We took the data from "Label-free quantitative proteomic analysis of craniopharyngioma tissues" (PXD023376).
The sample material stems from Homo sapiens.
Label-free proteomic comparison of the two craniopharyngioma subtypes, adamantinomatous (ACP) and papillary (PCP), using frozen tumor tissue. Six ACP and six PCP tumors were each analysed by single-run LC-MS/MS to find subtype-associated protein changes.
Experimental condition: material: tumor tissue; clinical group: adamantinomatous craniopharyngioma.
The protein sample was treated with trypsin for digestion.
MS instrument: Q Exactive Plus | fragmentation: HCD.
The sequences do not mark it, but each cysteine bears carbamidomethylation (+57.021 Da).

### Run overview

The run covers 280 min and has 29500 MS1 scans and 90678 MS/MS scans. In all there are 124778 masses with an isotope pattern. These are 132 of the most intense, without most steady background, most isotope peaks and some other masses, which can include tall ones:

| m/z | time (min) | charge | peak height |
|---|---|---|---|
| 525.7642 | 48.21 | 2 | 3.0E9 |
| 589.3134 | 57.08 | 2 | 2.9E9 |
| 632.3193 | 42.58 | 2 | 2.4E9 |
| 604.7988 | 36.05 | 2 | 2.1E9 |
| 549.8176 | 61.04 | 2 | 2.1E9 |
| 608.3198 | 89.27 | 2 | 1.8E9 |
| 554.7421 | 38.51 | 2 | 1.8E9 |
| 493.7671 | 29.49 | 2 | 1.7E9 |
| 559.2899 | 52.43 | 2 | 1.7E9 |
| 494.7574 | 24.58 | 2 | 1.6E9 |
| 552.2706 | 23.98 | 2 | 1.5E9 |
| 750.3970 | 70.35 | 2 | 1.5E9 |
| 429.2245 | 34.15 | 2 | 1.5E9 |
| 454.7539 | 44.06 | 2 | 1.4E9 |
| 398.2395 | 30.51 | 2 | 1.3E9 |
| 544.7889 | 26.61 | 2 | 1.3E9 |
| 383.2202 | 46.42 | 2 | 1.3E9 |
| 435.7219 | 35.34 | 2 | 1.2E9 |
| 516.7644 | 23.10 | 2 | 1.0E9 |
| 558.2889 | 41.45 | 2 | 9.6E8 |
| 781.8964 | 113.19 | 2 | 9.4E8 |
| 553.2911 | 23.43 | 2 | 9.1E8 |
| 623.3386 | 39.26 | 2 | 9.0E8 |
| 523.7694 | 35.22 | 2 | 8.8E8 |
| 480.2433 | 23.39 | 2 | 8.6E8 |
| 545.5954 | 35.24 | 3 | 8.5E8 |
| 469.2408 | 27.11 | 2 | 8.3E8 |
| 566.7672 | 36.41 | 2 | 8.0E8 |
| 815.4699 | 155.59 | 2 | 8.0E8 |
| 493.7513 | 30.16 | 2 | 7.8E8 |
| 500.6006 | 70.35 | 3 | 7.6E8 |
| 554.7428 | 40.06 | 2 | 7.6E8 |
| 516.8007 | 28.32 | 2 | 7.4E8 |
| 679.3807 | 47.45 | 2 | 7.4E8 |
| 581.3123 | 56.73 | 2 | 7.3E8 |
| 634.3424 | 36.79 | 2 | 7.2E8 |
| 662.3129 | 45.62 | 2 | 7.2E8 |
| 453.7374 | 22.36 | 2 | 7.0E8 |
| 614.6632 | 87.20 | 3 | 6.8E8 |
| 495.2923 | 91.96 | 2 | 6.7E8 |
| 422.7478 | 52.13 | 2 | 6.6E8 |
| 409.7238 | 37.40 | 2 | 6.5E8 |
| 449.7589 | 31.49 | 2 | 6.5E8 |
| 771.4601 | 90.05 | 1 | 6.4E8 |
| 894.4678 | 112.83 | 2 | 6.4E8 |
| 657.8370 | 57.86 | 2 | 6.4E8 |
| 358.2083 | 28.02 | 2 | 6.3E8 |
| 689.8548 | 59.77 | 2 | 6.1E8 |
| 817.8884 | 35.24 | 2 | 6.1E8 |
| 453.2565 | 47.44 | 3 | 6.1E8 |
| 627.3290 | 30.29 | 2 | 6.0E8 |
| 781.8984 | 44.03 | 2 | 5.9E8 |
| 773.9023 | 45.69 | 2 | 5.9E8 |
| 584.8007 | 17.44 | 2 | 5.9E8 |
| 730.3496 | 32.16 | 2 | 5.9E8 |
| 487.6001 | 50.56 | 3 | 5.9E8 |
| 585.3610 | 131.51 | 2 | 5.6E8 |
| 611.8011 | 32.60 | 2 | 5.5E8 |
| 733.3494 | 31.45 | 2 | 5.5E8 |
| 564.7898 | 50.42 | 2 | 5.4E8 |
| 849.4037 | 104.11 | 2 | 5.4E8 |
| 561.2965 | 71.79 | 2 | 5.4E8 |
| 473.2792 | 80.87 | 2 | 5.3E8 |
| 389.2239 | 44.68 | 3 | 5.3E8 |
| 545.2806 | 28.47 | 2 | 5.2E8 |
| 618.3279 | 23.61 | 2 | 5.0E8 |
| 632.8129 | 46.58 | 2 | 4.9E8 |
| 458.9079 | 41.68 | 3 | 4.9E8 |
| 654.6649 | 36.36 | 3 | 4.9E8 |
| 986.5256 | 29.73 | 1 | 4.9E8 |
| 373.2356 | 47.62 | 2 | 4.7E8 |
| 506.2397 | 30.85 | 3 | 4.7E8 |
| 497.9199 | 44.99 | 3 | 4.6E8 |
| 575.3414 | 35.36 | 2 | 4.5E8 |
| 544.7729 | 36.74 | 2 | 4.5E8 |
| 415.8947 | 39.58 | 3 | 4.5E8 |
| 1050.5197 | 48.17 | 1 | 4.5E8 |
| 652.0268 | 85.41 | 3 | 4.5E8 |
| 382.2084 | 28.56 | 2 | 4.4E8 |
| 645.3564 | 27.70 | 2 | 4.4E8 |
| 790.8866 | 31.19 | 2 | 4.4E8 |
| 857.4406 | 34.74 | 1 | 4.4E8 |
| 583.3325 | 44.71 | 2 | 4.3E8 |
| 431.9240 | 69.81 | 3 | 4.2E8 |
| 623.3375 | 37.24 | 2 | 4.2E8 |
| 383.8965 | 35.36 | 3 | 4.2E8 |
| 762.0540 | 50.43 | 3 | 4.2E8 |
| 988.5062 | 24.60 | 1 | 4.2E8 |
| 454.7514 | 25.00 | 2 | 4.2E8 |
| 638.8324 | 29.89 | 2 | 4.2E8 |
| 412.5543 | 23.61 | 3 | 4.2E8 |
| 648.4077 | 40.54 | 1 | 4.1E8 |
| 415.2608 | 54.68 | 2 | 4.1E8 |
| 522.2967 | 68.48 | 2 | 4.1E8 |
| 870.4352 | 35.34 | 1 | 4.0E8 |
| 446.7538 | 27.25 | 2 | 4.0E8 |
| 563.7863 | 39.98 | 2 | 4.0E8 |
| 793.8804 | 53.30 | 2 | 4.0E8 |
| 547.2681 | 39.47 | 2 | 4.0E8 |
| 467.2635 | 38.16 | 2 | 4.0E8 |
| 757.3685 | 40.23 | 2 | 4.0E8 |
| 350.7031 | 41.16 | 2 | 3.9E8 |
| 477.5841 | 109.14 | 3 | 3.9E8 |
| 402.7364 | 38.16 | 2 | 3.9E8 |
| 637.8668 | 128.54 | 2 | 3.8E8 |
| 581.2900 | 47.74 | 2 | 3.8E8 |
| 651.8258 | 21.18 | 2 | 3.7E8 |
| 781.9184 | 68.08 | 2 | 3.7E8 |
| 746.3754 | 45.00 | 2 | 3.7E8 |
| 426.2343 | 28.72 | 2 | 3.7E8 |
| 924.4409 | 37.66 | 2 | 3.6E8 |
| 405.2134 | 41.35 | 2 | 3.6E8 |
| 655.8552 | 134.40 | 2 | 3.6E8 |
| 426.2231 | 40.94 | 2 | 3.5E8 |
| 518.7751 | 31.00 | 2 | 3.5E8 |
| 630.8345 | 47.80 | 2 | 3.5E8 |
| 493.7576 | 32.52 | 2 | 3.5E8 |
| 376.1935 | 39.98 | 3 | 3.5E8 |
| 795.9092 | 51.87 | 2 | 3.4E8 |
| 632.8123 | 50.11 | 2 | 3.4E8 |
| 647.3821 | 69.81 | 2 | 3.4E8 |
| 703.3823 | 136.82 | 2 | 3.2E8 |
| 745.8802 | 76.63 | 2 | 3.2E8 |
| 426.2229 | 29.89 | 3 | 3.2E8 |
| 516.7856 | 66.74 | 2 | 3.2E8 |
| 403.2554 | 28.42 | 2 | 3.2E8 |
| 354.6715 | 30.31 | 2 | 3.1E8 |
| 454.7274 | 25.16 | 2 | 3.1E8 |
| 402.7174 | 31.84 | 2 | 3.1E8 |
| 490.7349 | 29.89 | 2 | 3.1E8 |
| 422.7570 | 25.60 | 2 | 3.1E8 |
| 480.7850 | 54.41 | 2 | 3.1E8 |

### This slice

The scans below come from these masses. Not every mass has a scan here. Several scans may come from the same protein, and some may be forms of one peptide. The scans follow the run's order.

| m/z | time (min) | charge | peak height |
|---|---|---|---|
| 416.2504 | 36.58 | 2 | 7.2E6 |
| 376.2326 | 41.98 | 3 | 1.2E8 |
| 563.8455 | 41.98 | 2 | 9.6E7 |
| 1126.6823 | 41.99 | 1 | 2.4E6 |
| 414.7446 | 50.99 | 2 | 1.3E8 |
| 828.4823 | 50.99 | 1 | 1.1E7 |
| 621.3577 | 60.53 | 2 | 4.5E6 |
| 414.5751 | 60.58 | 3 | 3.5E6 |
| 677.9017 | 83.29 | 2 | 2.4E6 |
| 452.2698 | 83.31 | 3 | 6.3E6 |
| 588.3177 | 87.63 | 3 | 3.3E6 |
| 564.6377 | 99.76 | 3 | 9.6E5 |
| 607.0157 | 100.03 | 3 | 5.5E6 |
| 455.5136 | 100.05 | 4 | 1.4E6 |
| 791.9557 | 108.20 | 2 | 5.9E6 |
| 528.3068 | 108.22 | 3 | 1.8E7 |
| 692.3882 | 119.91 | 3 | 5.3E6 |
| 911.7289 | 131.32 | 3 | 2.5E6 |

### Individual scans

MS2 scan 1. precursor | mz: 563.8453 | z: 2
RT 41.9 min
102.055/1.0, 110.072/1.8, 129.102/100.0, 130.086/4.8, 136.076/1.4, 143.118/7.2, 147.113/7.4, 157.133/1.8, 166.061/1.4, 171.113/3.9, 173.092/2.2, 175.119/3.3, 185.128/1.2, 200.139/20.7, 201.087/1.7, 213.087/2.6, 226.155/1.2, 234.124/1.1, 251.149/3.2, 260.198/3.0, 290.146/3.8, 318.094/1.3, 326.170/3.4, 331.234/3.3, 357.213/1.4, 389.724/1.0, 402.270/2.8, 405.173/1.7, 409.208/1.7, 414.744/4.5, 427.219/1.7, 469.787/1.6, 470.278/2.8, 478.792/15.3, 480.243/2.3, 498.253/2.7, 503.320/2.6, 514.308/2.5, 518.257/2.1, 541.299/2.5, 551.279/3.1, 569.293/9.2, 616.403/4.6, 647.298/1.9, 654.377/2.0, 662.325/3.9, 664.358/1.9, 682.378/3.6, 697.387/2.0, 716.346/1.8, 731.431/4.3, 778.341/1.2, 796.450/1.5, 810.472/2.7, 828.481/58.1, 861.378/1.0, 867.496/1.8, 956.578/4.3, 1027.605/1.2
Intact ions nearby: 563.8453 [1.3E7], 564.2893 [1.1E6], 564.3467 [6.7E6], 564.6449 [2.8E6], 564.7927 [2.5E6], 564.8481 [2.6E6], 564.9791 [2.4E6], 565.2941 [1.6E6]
Fragment annotation: 129.102 y1-H2O, 130.086 y1-NH3, 143.118 a2, 147.113 y1, 157.133 internal-AL-CO, 171.113 b2, 173.092 internal-TA, 185.128 internal-AL, 200.139 internal-AK, 213.087 internal-PD, 226.155 internal-KP, 260.198 y2, 326.170 internal-PDL, 331.234 y3, 357.213 y7-H2O(2+), 389.724 b8-H2O(2+), 402.270 y4, 414.744 y8(2+), 427.219 internal-PDLT, 469.787 y9-H2O(2+), 470.278 y9-NH3(2+), 478.792 y9(2+), 498.253 internal-PDLTA, 503.320 y5, 514.308 y10(2+), 569.293 internal-PDLTAA, 616.403 y6, 731.431 y7, 796.450 b8, 810.472 y8-H2O, 828.481 y8, 867.496 b9, 956.578 y9, 1027.605 y10
Assignment: VAKPDLTAALK
Estimated confidence: 99%
Source protein: Glial fibrillary acidic protein (GFAP, P14136)

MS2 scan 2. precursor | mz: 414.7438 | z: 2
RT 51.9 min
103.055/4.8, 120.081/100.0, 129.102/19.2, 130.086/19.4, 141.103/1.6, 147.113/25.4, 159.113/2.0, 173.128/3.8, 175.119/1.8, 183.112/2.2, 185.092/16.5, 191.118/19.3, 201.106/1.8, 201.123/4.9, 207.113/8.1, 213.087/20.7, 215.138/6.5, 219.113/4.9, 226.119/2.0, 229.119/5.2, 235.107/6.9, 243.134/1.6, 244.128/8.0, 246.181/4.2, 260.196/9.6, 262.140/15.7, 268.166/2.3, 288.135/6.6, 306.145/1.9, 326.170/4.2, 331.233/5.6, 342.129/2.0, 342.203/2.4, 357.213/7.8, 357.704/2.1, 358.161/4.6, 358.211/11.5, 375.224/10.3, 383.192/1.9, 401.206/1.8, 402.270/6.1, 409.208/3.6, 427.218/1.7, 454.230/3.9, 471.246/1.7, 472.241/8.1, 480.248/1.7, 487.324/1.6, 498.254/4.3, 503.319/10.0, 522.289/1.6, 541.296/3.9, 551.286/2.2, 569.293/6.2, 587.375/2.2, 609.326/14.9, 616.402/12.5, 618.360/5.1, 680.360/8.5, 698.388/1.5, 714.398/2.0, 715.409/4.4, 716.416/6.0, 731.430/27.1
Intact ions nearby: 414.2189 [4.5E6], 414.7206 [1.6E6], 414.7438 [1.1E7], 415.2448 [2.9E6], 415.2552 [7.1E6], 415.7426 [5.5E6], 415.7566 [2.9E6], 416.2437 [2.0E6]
Compared with scan 1, the neutral mass is about 298.20 Da lighter. The peaks in common include scan 1's y1, y2, y3, y4, y5, y6 and y7. Moved by the same mass: scan 1's b8 to 498.254 (b5 here), b9 to 569.293 (b6 here).
Fragment annotation: 129.102 y1-H2O, 130.086 y1-NH3, 147.113 y1, 185.092 a2, 213.087 b2, 226.119 internal-TAA-H2O, 244.128 internal-TAA, 260.196 y2, 326.170 b3, 331.233 y3, 357.213 y7-H2O(2+), 357.704 y7-NH3(2+), 401.206 internal-DLTA, 402.270 y4, 409.208 b4-H2O, 427.218 b4, 480.248 b5-H2O, 498.254 b5, 503.319 y5, 541.296 a6, 551.286 b6-H2O, 569.293 b6, 616.402 y6, 714.398 y7-NH3, 731.430 y7
Assignment: PDLTAALK
Estimated confidence: 99%
Source protein: Glial fibrillary acidic protein (GFAP, P14136)

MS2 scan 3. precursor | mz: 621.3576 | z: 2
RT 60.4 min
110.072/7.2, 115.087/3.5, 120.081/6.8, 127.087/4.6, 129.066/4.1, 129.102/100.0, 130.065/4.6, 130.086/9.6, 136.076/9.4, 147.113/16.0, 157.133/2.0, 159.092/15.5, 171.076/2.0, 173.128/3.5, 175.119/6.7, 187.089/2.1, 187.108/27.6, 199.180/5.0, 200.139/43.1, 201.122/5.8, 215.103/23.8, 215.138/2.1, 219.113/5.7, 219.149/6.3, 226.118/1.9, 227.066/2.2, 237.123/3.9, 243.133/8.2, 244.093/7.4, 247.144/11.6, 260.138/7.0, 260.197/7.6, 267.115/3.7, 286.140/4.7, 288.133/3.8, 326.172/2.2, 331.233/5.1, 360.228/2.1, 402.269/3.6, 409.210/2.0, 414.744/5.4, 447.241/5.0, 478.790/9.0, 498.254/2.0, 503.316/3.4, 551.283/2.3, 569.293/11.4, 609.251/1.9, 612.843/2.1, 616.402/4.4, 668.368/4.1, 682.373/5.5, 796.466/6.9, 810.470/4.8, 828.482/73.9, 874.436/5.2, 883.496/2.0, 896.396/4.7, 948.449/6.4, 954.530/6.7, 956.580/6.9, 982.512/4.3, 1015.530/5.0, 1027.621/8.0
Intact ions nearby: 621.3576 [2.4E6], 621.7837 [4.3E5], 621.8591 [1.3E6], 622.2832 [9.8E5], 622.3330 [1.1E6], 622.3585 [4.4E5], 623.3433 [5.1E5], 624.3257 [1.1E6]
Compared with scan 1, this peptide measures about 115.02 Da heavier. Shared peaks include that scan's y4, y5, y6, y8, y8(2+), y9, y9(2+) and y10. Shifted by that mass: that scan's b2 to 286.140 (b3 here), b9 to 982.512 (b10 here).
Fragment annotation: 129.102 y1-H2O, 130.086 y1-NH3, 147.113 y1, 187.108 a2, 215.103 b2, 260.197 y2, 286.140 b3, 326.172 internal-PDL, 331.233 y3, 402.269 y4, 414.744 y8(2+), 447.241 b9-H2O(2+), 478.790 y9(2+), 498.254 internal-PDLTA, 503.316 y5, 569.293 internal-PDLTAA, 612.843 p-NH3(2+), 616.402 y6, 810.470 y8-H2O, 828.482 y8, 954.530 a10, 956.580 y9, 982.512 b10, 1027.621 y10
Assignment: DVAKPDLTAALK
Estimated confidence: 99%
Source protein: Glial fibrillary acidic protein (GFAP, P14136)

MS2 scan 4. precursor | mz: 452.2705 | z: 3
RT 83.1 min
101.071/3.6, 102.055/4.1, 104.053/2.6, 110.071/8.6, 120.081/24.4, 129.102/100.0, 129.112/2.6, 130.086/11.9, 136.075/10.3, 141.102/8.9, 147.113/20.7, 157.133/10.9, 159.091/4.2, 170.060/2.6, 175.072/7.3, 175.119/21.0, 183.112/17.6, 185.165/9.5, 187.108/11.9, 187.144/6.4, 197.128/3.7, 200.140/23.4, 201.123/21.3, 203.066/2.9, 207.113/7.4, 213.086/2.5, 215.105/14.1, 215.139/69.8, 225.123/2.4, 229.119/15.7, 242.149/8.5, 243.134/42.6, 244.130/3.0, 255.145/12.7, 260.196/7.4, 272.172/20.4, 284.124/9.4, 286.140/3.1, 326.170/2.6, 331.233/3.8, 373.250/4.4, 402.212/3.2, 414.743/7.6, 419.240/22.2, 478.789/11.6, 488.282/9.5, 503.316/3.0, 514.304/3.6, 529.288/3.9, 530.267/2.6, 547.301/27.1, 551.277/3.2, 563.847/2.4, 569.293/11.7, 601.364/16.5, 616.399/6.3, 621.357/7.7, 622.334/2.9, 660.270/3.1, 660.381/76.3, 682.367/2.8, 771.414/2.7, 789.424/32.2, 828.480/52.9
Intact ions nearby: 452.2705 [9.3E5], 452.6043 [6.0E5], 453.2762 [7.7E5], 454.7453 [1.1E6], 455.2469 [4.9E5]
Compared with scan 3, this peptide measures about 113.09 Da heavier. Recurring here: scan 3's y1, y2, y3, y5, y6, y8, y8(2+) and y9(2+).
Fragment annotation: 129.102 y1-H2O, 130.086 y1-NH3, 147.113 y1, 201.123 a2, 229.119 b2, 260.196 y2, 331.233 y3, 414.743 y8(2+), 478.789 y9(2+), 503.316 y5, 514.304 y10(2+), 563.847 y11(2+), 616.399 y6, 621.357 y12(2+), 828.480 y8
Assignment: LDVAKPDLTAALK
Estimated confidence: 99%
Source protein: Glial fibrillary acidic protein (GFAP, P14136)

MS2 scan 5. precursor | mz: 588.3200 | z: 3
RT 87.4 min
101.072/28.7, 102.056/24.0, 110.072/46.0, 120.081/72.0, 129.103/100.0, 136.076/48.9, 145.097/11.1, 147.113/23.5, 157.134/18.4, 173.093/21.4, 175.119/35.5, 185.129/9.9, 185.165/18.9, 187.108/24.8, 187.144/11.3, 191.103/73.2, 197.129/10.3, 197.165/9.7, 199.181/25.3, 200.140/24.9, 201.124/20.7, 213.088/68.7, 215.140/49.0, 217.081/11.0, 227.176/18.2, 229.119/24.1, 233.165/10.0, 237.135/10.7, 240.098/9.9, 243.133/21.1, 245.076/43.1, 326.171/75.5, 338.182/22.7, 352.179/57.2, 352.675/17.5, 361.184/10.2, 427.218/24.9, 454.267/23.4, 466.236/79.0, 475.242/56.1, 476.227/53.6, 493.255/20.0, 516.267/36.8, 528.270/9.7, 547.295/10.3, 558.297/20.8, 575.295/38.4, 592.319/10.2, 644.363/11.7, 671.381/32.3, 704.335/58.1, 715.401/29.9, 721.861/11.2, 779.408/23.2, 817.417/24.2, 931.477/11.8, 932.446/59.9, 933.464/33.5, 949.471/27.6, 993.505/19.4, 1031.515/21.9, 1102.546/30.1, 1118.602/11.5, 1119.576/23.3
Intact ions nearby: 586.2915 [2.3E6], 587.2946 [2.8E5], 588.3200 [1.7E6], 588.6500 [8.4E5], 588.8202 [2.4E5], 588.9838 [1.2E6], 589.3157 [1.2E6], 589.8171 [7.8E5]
Fragment annotation: 101.072 a1, 102.056 imm(E), 110.072 imm(H), 173.093 y2-H2O, 187.144 internal-LT-CO, 191.103 y2, 197.129 internal-LT-H2O, 200.140 internal-AK, 201.124 internal-VE-CO, 213.088 internal-PD, 215.140 internal-LT, 229.119 internal-VE, 237.135 internal-VH, 240.098 b2-NH3, 243.133 internal-EL, 326.171 internal-PDL, 338.182 b3-H2O, 352.179 b6-H2O(2+), 352.675 b6-NH3(2+), 361.184 b6(2+), 427.218 internal-PDLT, 454.267 internal-KPDL, 466.236 b8-H2O(2+), 475.242 b8(2+), 476.227 b4-NH3, 493.255 b4, 516.267 y5, 575.295 b5-NH3, 592.319 b5, 644.363 y6, 704.335 b6-NH3, 715.401 y7, 721.861 b13-NH3(2+), 817.417 b7-NH3, 931.477 b8-H2O, 932.446 b8-NH3, 949.471 b8, 1031.515 b9-NH3, 1102.546 b10-NH3, 1119.576 b10
Assignment: QQVHVELDVAKPDLTA
Estimated confidence: 90%
Source protein: Glial fibrillary acidic protein (GFAP, P14136)

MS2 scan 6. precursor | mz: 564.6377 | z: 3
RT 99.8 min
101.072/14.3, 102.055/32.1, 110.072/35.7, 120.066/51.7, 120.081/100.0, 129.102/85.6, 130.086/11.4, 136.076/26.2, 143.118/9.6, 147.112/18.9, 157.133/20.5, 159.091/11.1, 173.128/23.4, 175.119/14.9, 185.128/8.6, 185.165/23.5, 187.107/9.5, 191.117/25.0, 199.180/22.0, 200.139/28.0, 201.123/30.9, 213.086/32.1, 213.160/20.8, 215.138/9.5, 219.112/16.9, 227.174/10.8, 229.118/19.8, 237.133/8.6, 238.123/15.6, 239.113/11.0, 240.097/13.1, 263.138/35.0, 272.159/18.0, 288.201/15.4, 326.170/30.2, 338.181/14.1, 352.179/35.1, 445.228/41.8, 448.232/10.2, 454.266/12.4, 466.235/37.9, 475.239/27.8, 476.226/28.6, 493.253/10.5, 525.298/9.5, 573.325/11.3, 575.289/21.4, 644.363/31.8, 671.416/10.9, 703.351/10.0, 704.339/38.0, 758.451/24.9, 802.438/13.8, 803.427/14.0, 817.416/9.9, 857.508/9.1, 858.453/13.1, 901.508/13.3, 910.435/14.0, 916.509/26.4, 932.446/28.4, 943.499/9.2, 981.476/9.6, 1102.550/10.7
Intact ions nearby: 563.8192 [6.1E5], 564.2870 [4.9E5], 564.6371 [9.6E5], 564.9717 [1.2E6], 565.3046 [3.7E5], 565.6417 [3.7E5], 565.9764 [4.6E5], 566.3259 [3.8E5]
Relative to scan 5, the neutral mass is about 71.05 Da lighter. Recurring here: scan 5's b4 and b8(2+). Moved by the same mass: that scan's y5 to 445.228 (y4 here), y6 to 573.325 (y5 here), y7 to 644.363 (y6 here).
Fragment annotation: 101.072 a1, 102.055 y1-H2O, 110.072 imm(H), 120.066 y1, 215.138 y2-H2O, 238.123 b4-H2O(2+), 239.113 b2-H2O, 240.097 b2-NH3, 326.170 internal-PDL, 338.181 b3-H2O, 352.179 b6-H2O(2+), 445.228 y4, 454.266 internal-KPDL, 466.235 b8-H2O(2+), 475.239 b8(2+), 476.226 b4-NH3, 493.253 b4, 573.325 y5, 575.289 b5-NH3, 644.363 y6, 703.351 b6-H2O, 704.339 b6-NH3, 817.416 b7-NH3, 858.453 y8, 932.446 b8-NH3, 1102.550 b10-NH3
Assignment: QQVHVELDVAKPDLT
Estimated confidence: 99%
Source protein: Glial fibrillary acidic protein (GFAP, P14136)

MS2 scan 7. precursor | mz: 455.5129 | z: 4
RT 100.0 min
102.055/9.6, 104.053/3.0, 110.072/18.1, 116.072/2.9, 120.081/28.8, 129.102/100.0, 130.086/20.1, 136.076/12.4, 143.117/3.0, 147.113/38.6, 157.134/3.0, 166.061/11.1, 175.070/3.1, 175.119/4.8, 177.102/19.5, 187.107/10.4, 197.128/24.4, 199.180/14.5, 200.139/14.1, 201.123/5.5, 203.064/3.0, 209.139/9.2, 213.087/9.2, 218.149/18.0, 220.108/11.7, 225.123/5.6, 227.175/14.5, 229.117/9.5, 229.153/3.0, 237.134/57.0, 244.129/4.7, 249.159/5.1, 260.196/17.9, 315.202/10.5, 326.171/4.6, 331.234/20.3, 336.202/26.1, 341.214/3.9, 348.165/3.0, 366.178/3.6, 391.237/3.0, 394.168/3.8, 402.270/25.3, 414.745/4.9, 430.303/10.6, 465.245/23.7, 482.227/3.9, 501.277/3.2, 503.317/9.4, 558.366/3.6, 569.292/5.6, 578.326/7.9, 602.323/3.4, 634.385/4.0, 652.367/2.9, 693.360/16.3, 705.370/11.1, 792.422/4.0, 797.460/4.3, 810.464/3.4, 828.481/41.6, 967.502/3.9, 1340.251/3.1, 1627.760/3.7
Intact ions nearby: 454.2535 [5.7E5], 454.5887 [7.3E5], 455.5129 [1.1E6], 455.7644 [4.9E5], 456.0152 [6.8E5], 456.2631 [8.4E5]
Relative to scan 4, this peptide measures about 464.23 Da heavier. Shared peaks include that scan's y1, y2, y3, y5, y8 and y8(2+). Shifted by that mass: that scan's b2 to 693.360 (b6 here).
Fragment annotation: 102.055 imm(E), 110.072 imm(H), 129.102 y1-H2O, 130.086 y1-NH3, 147.113 y1, 200.139 internal-AK, 201.123 internal-VE-CO, 209.139 a2, 213.087 internal-PD, 229.117 internal-VE, 237.134 b2, 244.129 internal-TAA, 260.196 y2, 326.171 internal-PDL, 331.234 y3, 336.202 b3, 348.165 internal-HVE-H2O, 366.178 internal-HVE, 402.270 y4, 414.745 y8(2+), 465.245 b4, 503.317 y5, 569.292 internal-PDLTAA, 578.326 b5, 602.323 b11(2+), 693.360 b6, 792.422 b7, 810.464 y8-H2O, 828.481 y8
Assignment: VHVELDVAKPDLTAALK
Estimated confidence: 99%
Source protein: Glial fibrillary acidic protein (GFAP, P14136)

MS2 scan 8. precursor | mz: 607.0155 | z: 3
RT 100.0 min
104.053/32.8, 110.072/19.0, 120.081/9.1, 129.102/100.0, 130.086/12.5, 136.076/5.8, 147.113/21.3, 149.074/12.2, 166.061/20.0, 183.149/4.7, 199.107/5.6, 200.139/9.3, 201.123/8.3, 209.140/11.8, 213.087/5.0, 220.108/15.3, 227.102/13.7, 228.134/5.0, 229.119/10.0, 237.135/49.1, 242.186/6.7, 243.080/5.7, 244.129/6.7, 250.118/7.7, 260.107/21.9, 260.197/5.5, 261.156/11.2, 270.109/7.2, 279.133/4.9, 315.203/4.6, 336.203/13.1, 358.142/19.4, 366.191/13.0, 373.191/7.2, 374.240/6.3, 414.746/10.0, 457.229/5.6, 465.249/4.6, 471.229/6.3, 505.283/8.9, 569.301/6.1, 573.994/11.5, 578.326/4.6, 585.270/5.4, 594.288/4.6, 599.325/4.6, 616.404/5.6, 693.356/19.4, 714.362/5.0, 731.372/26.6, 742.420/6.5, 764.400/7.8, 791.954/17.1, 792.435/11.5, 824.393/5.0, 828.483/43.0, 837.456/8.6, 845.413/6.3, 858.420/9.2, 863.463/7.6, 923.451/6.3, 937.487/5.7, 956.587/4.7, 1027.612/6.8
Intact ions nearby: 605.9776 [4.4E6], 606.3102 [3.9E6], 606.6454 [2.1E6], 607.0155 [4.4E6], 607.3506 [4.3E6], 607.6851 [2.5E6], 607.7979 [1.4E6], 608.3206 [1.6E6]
The same neutral mass as scan 7, in a different charge state and at about the same time. Shared peaks include that scan's b3, b4, b5, b6, y1, y2, y8 and y8(2+).
Fragment annotation: 110.072 imm(H), 129.102 y1-H2O, 130.086 y1-NH3, 147.113 y1, 209.140 a2, 237.135 b2, 242.186 y2-H2O, 244.129 internal-TAA, 260.197 y2, 336.203 b3, 414.746 y8(2+), 457.229 internal-VELD, 465.249 b4, 573.994 y16(3+), 578.326 b5, 616.404 y6, 693.356 b6, 742.420 y14(2+), 791.954 y15(2+), 828.483 y8, 863.463 b8, 956.587 y9, 1027.612 y10
Assignment: VHVELDVAKPDLTAALK
Estimated confidence: 99%
Source protein: Glial fibrillary acidic protein (GFAP, P14136)

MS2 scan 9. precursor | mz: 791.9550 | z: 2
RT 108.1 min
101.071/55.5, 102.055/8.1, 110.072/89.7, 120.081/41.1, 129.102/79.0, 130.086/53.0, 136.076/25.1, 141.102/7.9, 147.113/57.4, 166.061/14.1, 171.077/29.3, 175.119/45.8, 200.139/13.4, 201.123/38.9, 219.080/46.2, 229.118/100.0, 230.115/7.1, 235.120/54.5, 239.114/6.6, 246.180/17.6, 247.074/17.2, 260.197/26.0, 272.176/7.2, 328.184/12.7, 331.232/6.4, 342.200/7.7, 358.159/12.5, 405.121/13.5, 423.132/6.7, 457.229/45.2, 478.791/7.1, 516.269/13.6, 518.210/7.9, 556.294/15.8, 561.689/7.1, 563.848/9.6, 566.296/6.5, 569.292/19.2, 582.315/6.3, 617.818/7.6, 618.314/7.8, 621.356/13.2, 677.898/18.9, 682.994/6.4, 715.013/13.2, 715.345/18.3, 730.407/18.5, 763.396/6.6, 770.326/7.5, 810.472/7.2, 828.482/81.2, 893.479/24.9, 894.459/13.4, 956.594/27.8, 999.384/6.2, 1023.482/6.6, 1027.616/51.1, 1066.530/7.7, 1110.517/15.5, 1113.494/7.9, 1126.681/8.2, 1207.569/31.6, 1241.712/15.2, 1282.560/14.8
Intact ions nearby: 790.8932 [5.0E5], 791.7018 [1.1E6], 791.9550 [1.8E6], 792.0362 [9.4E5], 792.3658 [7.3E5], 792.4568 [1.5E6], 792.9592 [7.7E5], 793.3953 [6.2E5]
Compared with scan 4, this peptide measures about 228.11 Da heavier. Recurring here: that scan's y1, y2, y3, y8, y9(2+), y11(2+) and y12(2+). Shifted by that mass: that scan's b2 to 457.229 (b4 here).
Fragment annotation: 102.055 imm(E), 129.102 y1-H2O, 130.086 y1-NH3, 147.113 y1, 200.139 internal-AK, 201.123 a2, 229.118 b2, 260.197 y2, 328.184 internal-LDV, 331.232 y3, 342.200 b3, 358.159 internal-ELD, 457.229 b4, 478.791 y9(2+), 556.294 b5, 563.848 y11(2+), 569.292 internal-PDLTAA, 582.315 b11-H2O(2+), 621.356 y12(2+), 677.898 y13(2+), 810.472 y8-H2O, 828.482 y8, 1027.616 y10, 1126.681 y11, 1241.712 y12
Assignment: VELDVAKPDLTAALK
Estimated confidence: 99%
Source protein: Glial fibrillary acidic protein (GFAP, P14136)

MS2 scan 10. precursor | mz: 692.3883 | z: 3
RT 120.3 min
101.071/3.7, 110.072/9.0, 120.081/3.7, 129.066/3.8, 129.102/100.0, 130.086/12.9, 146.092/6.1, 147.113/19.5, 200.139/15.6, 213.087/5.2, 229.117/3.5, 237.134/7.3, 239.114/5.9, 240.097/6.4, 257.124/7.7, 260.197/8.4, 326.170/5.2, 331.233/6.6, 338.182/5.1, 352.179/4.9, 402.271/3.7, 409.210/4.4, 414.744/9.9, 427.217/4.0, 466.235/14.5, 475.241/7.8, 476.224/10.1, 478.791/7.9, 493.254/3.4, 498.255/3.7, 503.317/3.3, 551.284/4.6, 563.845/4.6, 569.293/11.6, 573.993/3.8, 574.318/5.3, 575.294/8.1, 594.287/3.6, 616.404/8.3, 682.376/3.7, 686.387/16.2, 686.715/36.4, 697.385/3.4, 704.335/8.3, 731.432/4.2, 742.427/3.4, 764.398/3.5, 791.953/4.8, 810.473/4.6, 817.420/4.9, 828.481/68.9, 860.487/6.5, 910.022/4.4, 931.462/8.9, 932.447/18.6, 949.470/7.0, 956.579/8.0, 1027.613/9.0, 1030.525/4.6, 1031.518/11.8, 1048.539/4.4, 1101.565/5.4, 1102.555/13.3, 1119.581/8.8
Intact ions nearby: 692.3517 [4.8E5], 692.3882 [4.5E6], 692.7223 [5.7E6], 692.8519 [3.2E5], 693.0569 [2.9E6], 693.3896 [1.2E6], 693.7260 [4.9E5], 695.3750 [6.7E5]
Against scan 8, the neutral mass is about 256.12 Da heavier. The peaks in common include scan 8's y6, y8, y8(2+), y9, y10, y14(2+), y15(2+) and y16(3+). Moved by the same mass: that scan's b2 to 493.254 (b4 here), b6 to 949.470 (b8 here), b8 to 1119.581 (b10 here).
Fragment annotation: 101.071 a1, 110.072 imm(H), 129.102 y1-H2O, 130.086 y1-NH3, 147.113 y1, 200.139 internal-AK, 213.087 internal-PD, 229.117 internal-VE, 237.134 internal-VH, 239.114 b2-H2O, 240.097 b2-NH3, 257.124 b2, 260.197 y2, 326.170 internal-PDL, 331.233 y3, 338.182 b3-H2O, 352.179 b6-H2O(2+), 402.271 y4, 409.210 b7-NH3(2+), 414.744 y8(2+), 427.217 internal-PDLT, 466.235 b8-H2O(2+), 475.241 b8(2+), 476.224 b4-NH3, 478.791 y9(2+), 493.254 b4, 498.255 internal-PDLTA, 503.317 y5, 551.284 b10-H2O(2+), 563.845 y11(2+), 569.293 internal-PDLTAA, 573.993 y16(3+), 575.294 b5-NH3, 616.404 y6, 686.387 p-H2O(3+), 686.715 p-NH3(3+), 704.335 b6-NH3, 731.432 y7, 742.427 y14(2+), 791.953 y15(2+), 810.473 y8-H2O, 817.420 b7-NH3, 828.481 y8, 860.487 y16(2+), 910.022 y17(2+), 931.462 b8-H2O, 932.447 b8-NH3, 949.470 b8, 956.579 y9, 1027.613 y10, 1030.525 b9-H2O, 1031.518 b9-NH3, 1048.539 b9, 1101.565 b10-H2O, 1102.555 b10-NH3, 1119.581 b10
Assignment: QQVHVELDVAKPDLTAALK
Estimated confidence: 99%
Source protein: Glial fibrillary acidic protein (GFAP, P14136)

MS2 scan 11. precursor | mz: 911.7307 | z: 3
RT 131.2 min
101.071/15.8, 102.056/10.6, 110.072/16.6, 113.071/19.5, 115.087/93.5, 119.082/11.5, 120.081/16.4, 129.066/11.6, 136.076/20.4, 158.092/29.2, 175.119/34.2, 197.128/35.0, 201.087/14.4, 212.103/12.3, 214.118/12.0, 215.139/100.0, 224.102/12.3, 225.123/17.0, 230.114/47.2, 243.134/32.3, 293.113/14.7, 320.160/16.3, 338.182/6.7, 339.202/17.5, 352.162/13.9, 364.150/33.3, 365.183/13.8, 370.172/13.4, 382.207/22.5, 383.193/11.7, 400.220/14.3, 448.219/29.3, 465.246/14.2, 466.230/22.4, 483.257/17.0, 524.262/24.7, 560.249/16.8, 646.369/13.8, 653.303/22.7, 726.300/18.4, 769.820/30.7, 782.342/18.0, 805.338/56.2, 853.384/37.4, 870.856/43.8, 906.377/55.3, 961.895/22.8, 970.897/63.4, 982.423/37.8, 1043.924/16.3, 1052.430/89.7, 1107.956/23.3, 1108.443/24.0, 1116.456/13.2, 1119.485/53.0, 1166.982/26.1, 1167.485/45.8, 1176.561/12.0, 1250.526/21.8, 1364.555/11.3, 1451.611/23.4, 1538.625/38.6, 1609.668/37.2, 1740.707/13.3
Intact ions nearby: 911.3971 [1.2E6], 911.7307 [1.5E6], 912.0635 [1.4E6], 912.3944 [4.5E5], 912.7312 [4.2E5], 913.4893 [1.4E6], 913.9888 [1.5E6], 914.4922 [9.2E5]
Fragment annotation: 101.071 imm(Q), 102.056 a1, 110.072 imm(H), 136.076 imm(Y), 158.092 y1-NH3, 175.119 y1, 201.087 internal-EA, 212.103 internal-TQ-H2O, 215.139 a2, 225.123 b2-H2O, 230.114 internal-TQ, 243.134 b2, 293.113 internal-YE, 338.182 y2, 364.150 internal-YEA, 382.207 b3-NH3, 483.257 b4-NH3, 524.262 y3, 560.249 y8(2+), 653.303 y4, 726.300 y11(2+), 769.820 y12(2+), 782.342 y5, 805.338 y13(2+), 853.384 y6, 870.856 y14(2+), 906.377 y15(2+), 961.895 y16-H2O(2+), 970.897 y16(2+), 982.423 y7, 1043.924 y17-NH3(2+), 1052.430 y17(2+), 1107.956 y18-NH3(2+), 1116.456 y18(2+), 1119.485 y8, 1166.982 y19(2+), 1167.485 y19(2+) M+1, 1250.526 y9, 1364.555 y10, 1451.611 y11, 1538.625 y12, 1609.668 y13, 1740.707 y14
Assignment: EIRTQYEAMASSNMHEAEEWYR isolated at M+2
Estimated confidence: 90%
Alternatives: EIRTQ(+0.98)YEAMASSNMHEAEEWYR isolated at M+1, 10%
The 1 Da shift has two readings: isotope or deamidation.
Source protein: Glial fibrillary acidic protein (GFAP, P14136)

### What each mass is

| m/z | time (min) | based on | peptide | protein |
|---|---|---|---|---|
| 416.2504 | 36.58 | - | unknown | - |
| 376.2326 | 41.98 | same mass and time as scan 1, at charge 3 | VAKPDLTAALK | GFAP |
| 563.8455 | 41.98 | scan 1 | VAKPDLTAALK | GFAP |
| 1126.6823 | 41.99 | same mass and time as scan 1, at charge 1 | VAKPDLTAALK | GFAP |
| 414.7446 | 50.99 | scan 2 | PDLTAALK | GFAP |
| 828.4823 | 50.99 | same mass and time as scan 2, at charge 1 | PDLTAALK | GFAP |
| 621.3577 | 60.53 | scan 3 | DVAKPDLTAALK | GFAP |
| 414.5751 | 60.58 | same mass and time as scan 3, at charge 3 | DVAKPDLTAALK | GFAP |
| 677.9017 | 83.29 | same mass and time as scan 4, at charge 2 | LDVAKPDLTAALK | GFAP |
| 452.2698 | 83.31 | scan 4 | LDVAKPDLTAALK | GFAP |
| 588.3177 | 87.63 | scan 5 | QQVHVELDVAKPDLTA | GFAP |
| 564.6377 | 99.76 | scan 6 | QQVHVELDVAKPDLT | GFAP |
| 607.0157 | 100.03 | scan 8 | VHVELDVAKPDLTAALK | GFAP |
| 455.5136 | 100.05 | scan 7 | VHVELDVAKPDLTAALK | GFAP |
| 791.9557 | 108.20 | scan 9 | VELDVAKPDLTAALK | GFAP |
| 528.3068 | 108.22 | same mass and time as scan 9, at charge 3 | VELDVAKPDLTAALK | GFAP |
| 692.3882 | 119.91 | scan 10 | QQVHVELDVAKPDLTAALK | GFAP |
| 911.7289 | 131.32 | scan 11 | EIRTQYEAMASSNMHEAEEWYR isolated at M+2 | GFAP |

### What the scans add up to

- Scans 1, 2, 3, 4, 5, 6, 7, 8, 9, 10 and 11: 10 peptides of Glial fibrillary acidic protein (GFAP, P14136). These scans cover residues 218-258 of its 432 residues.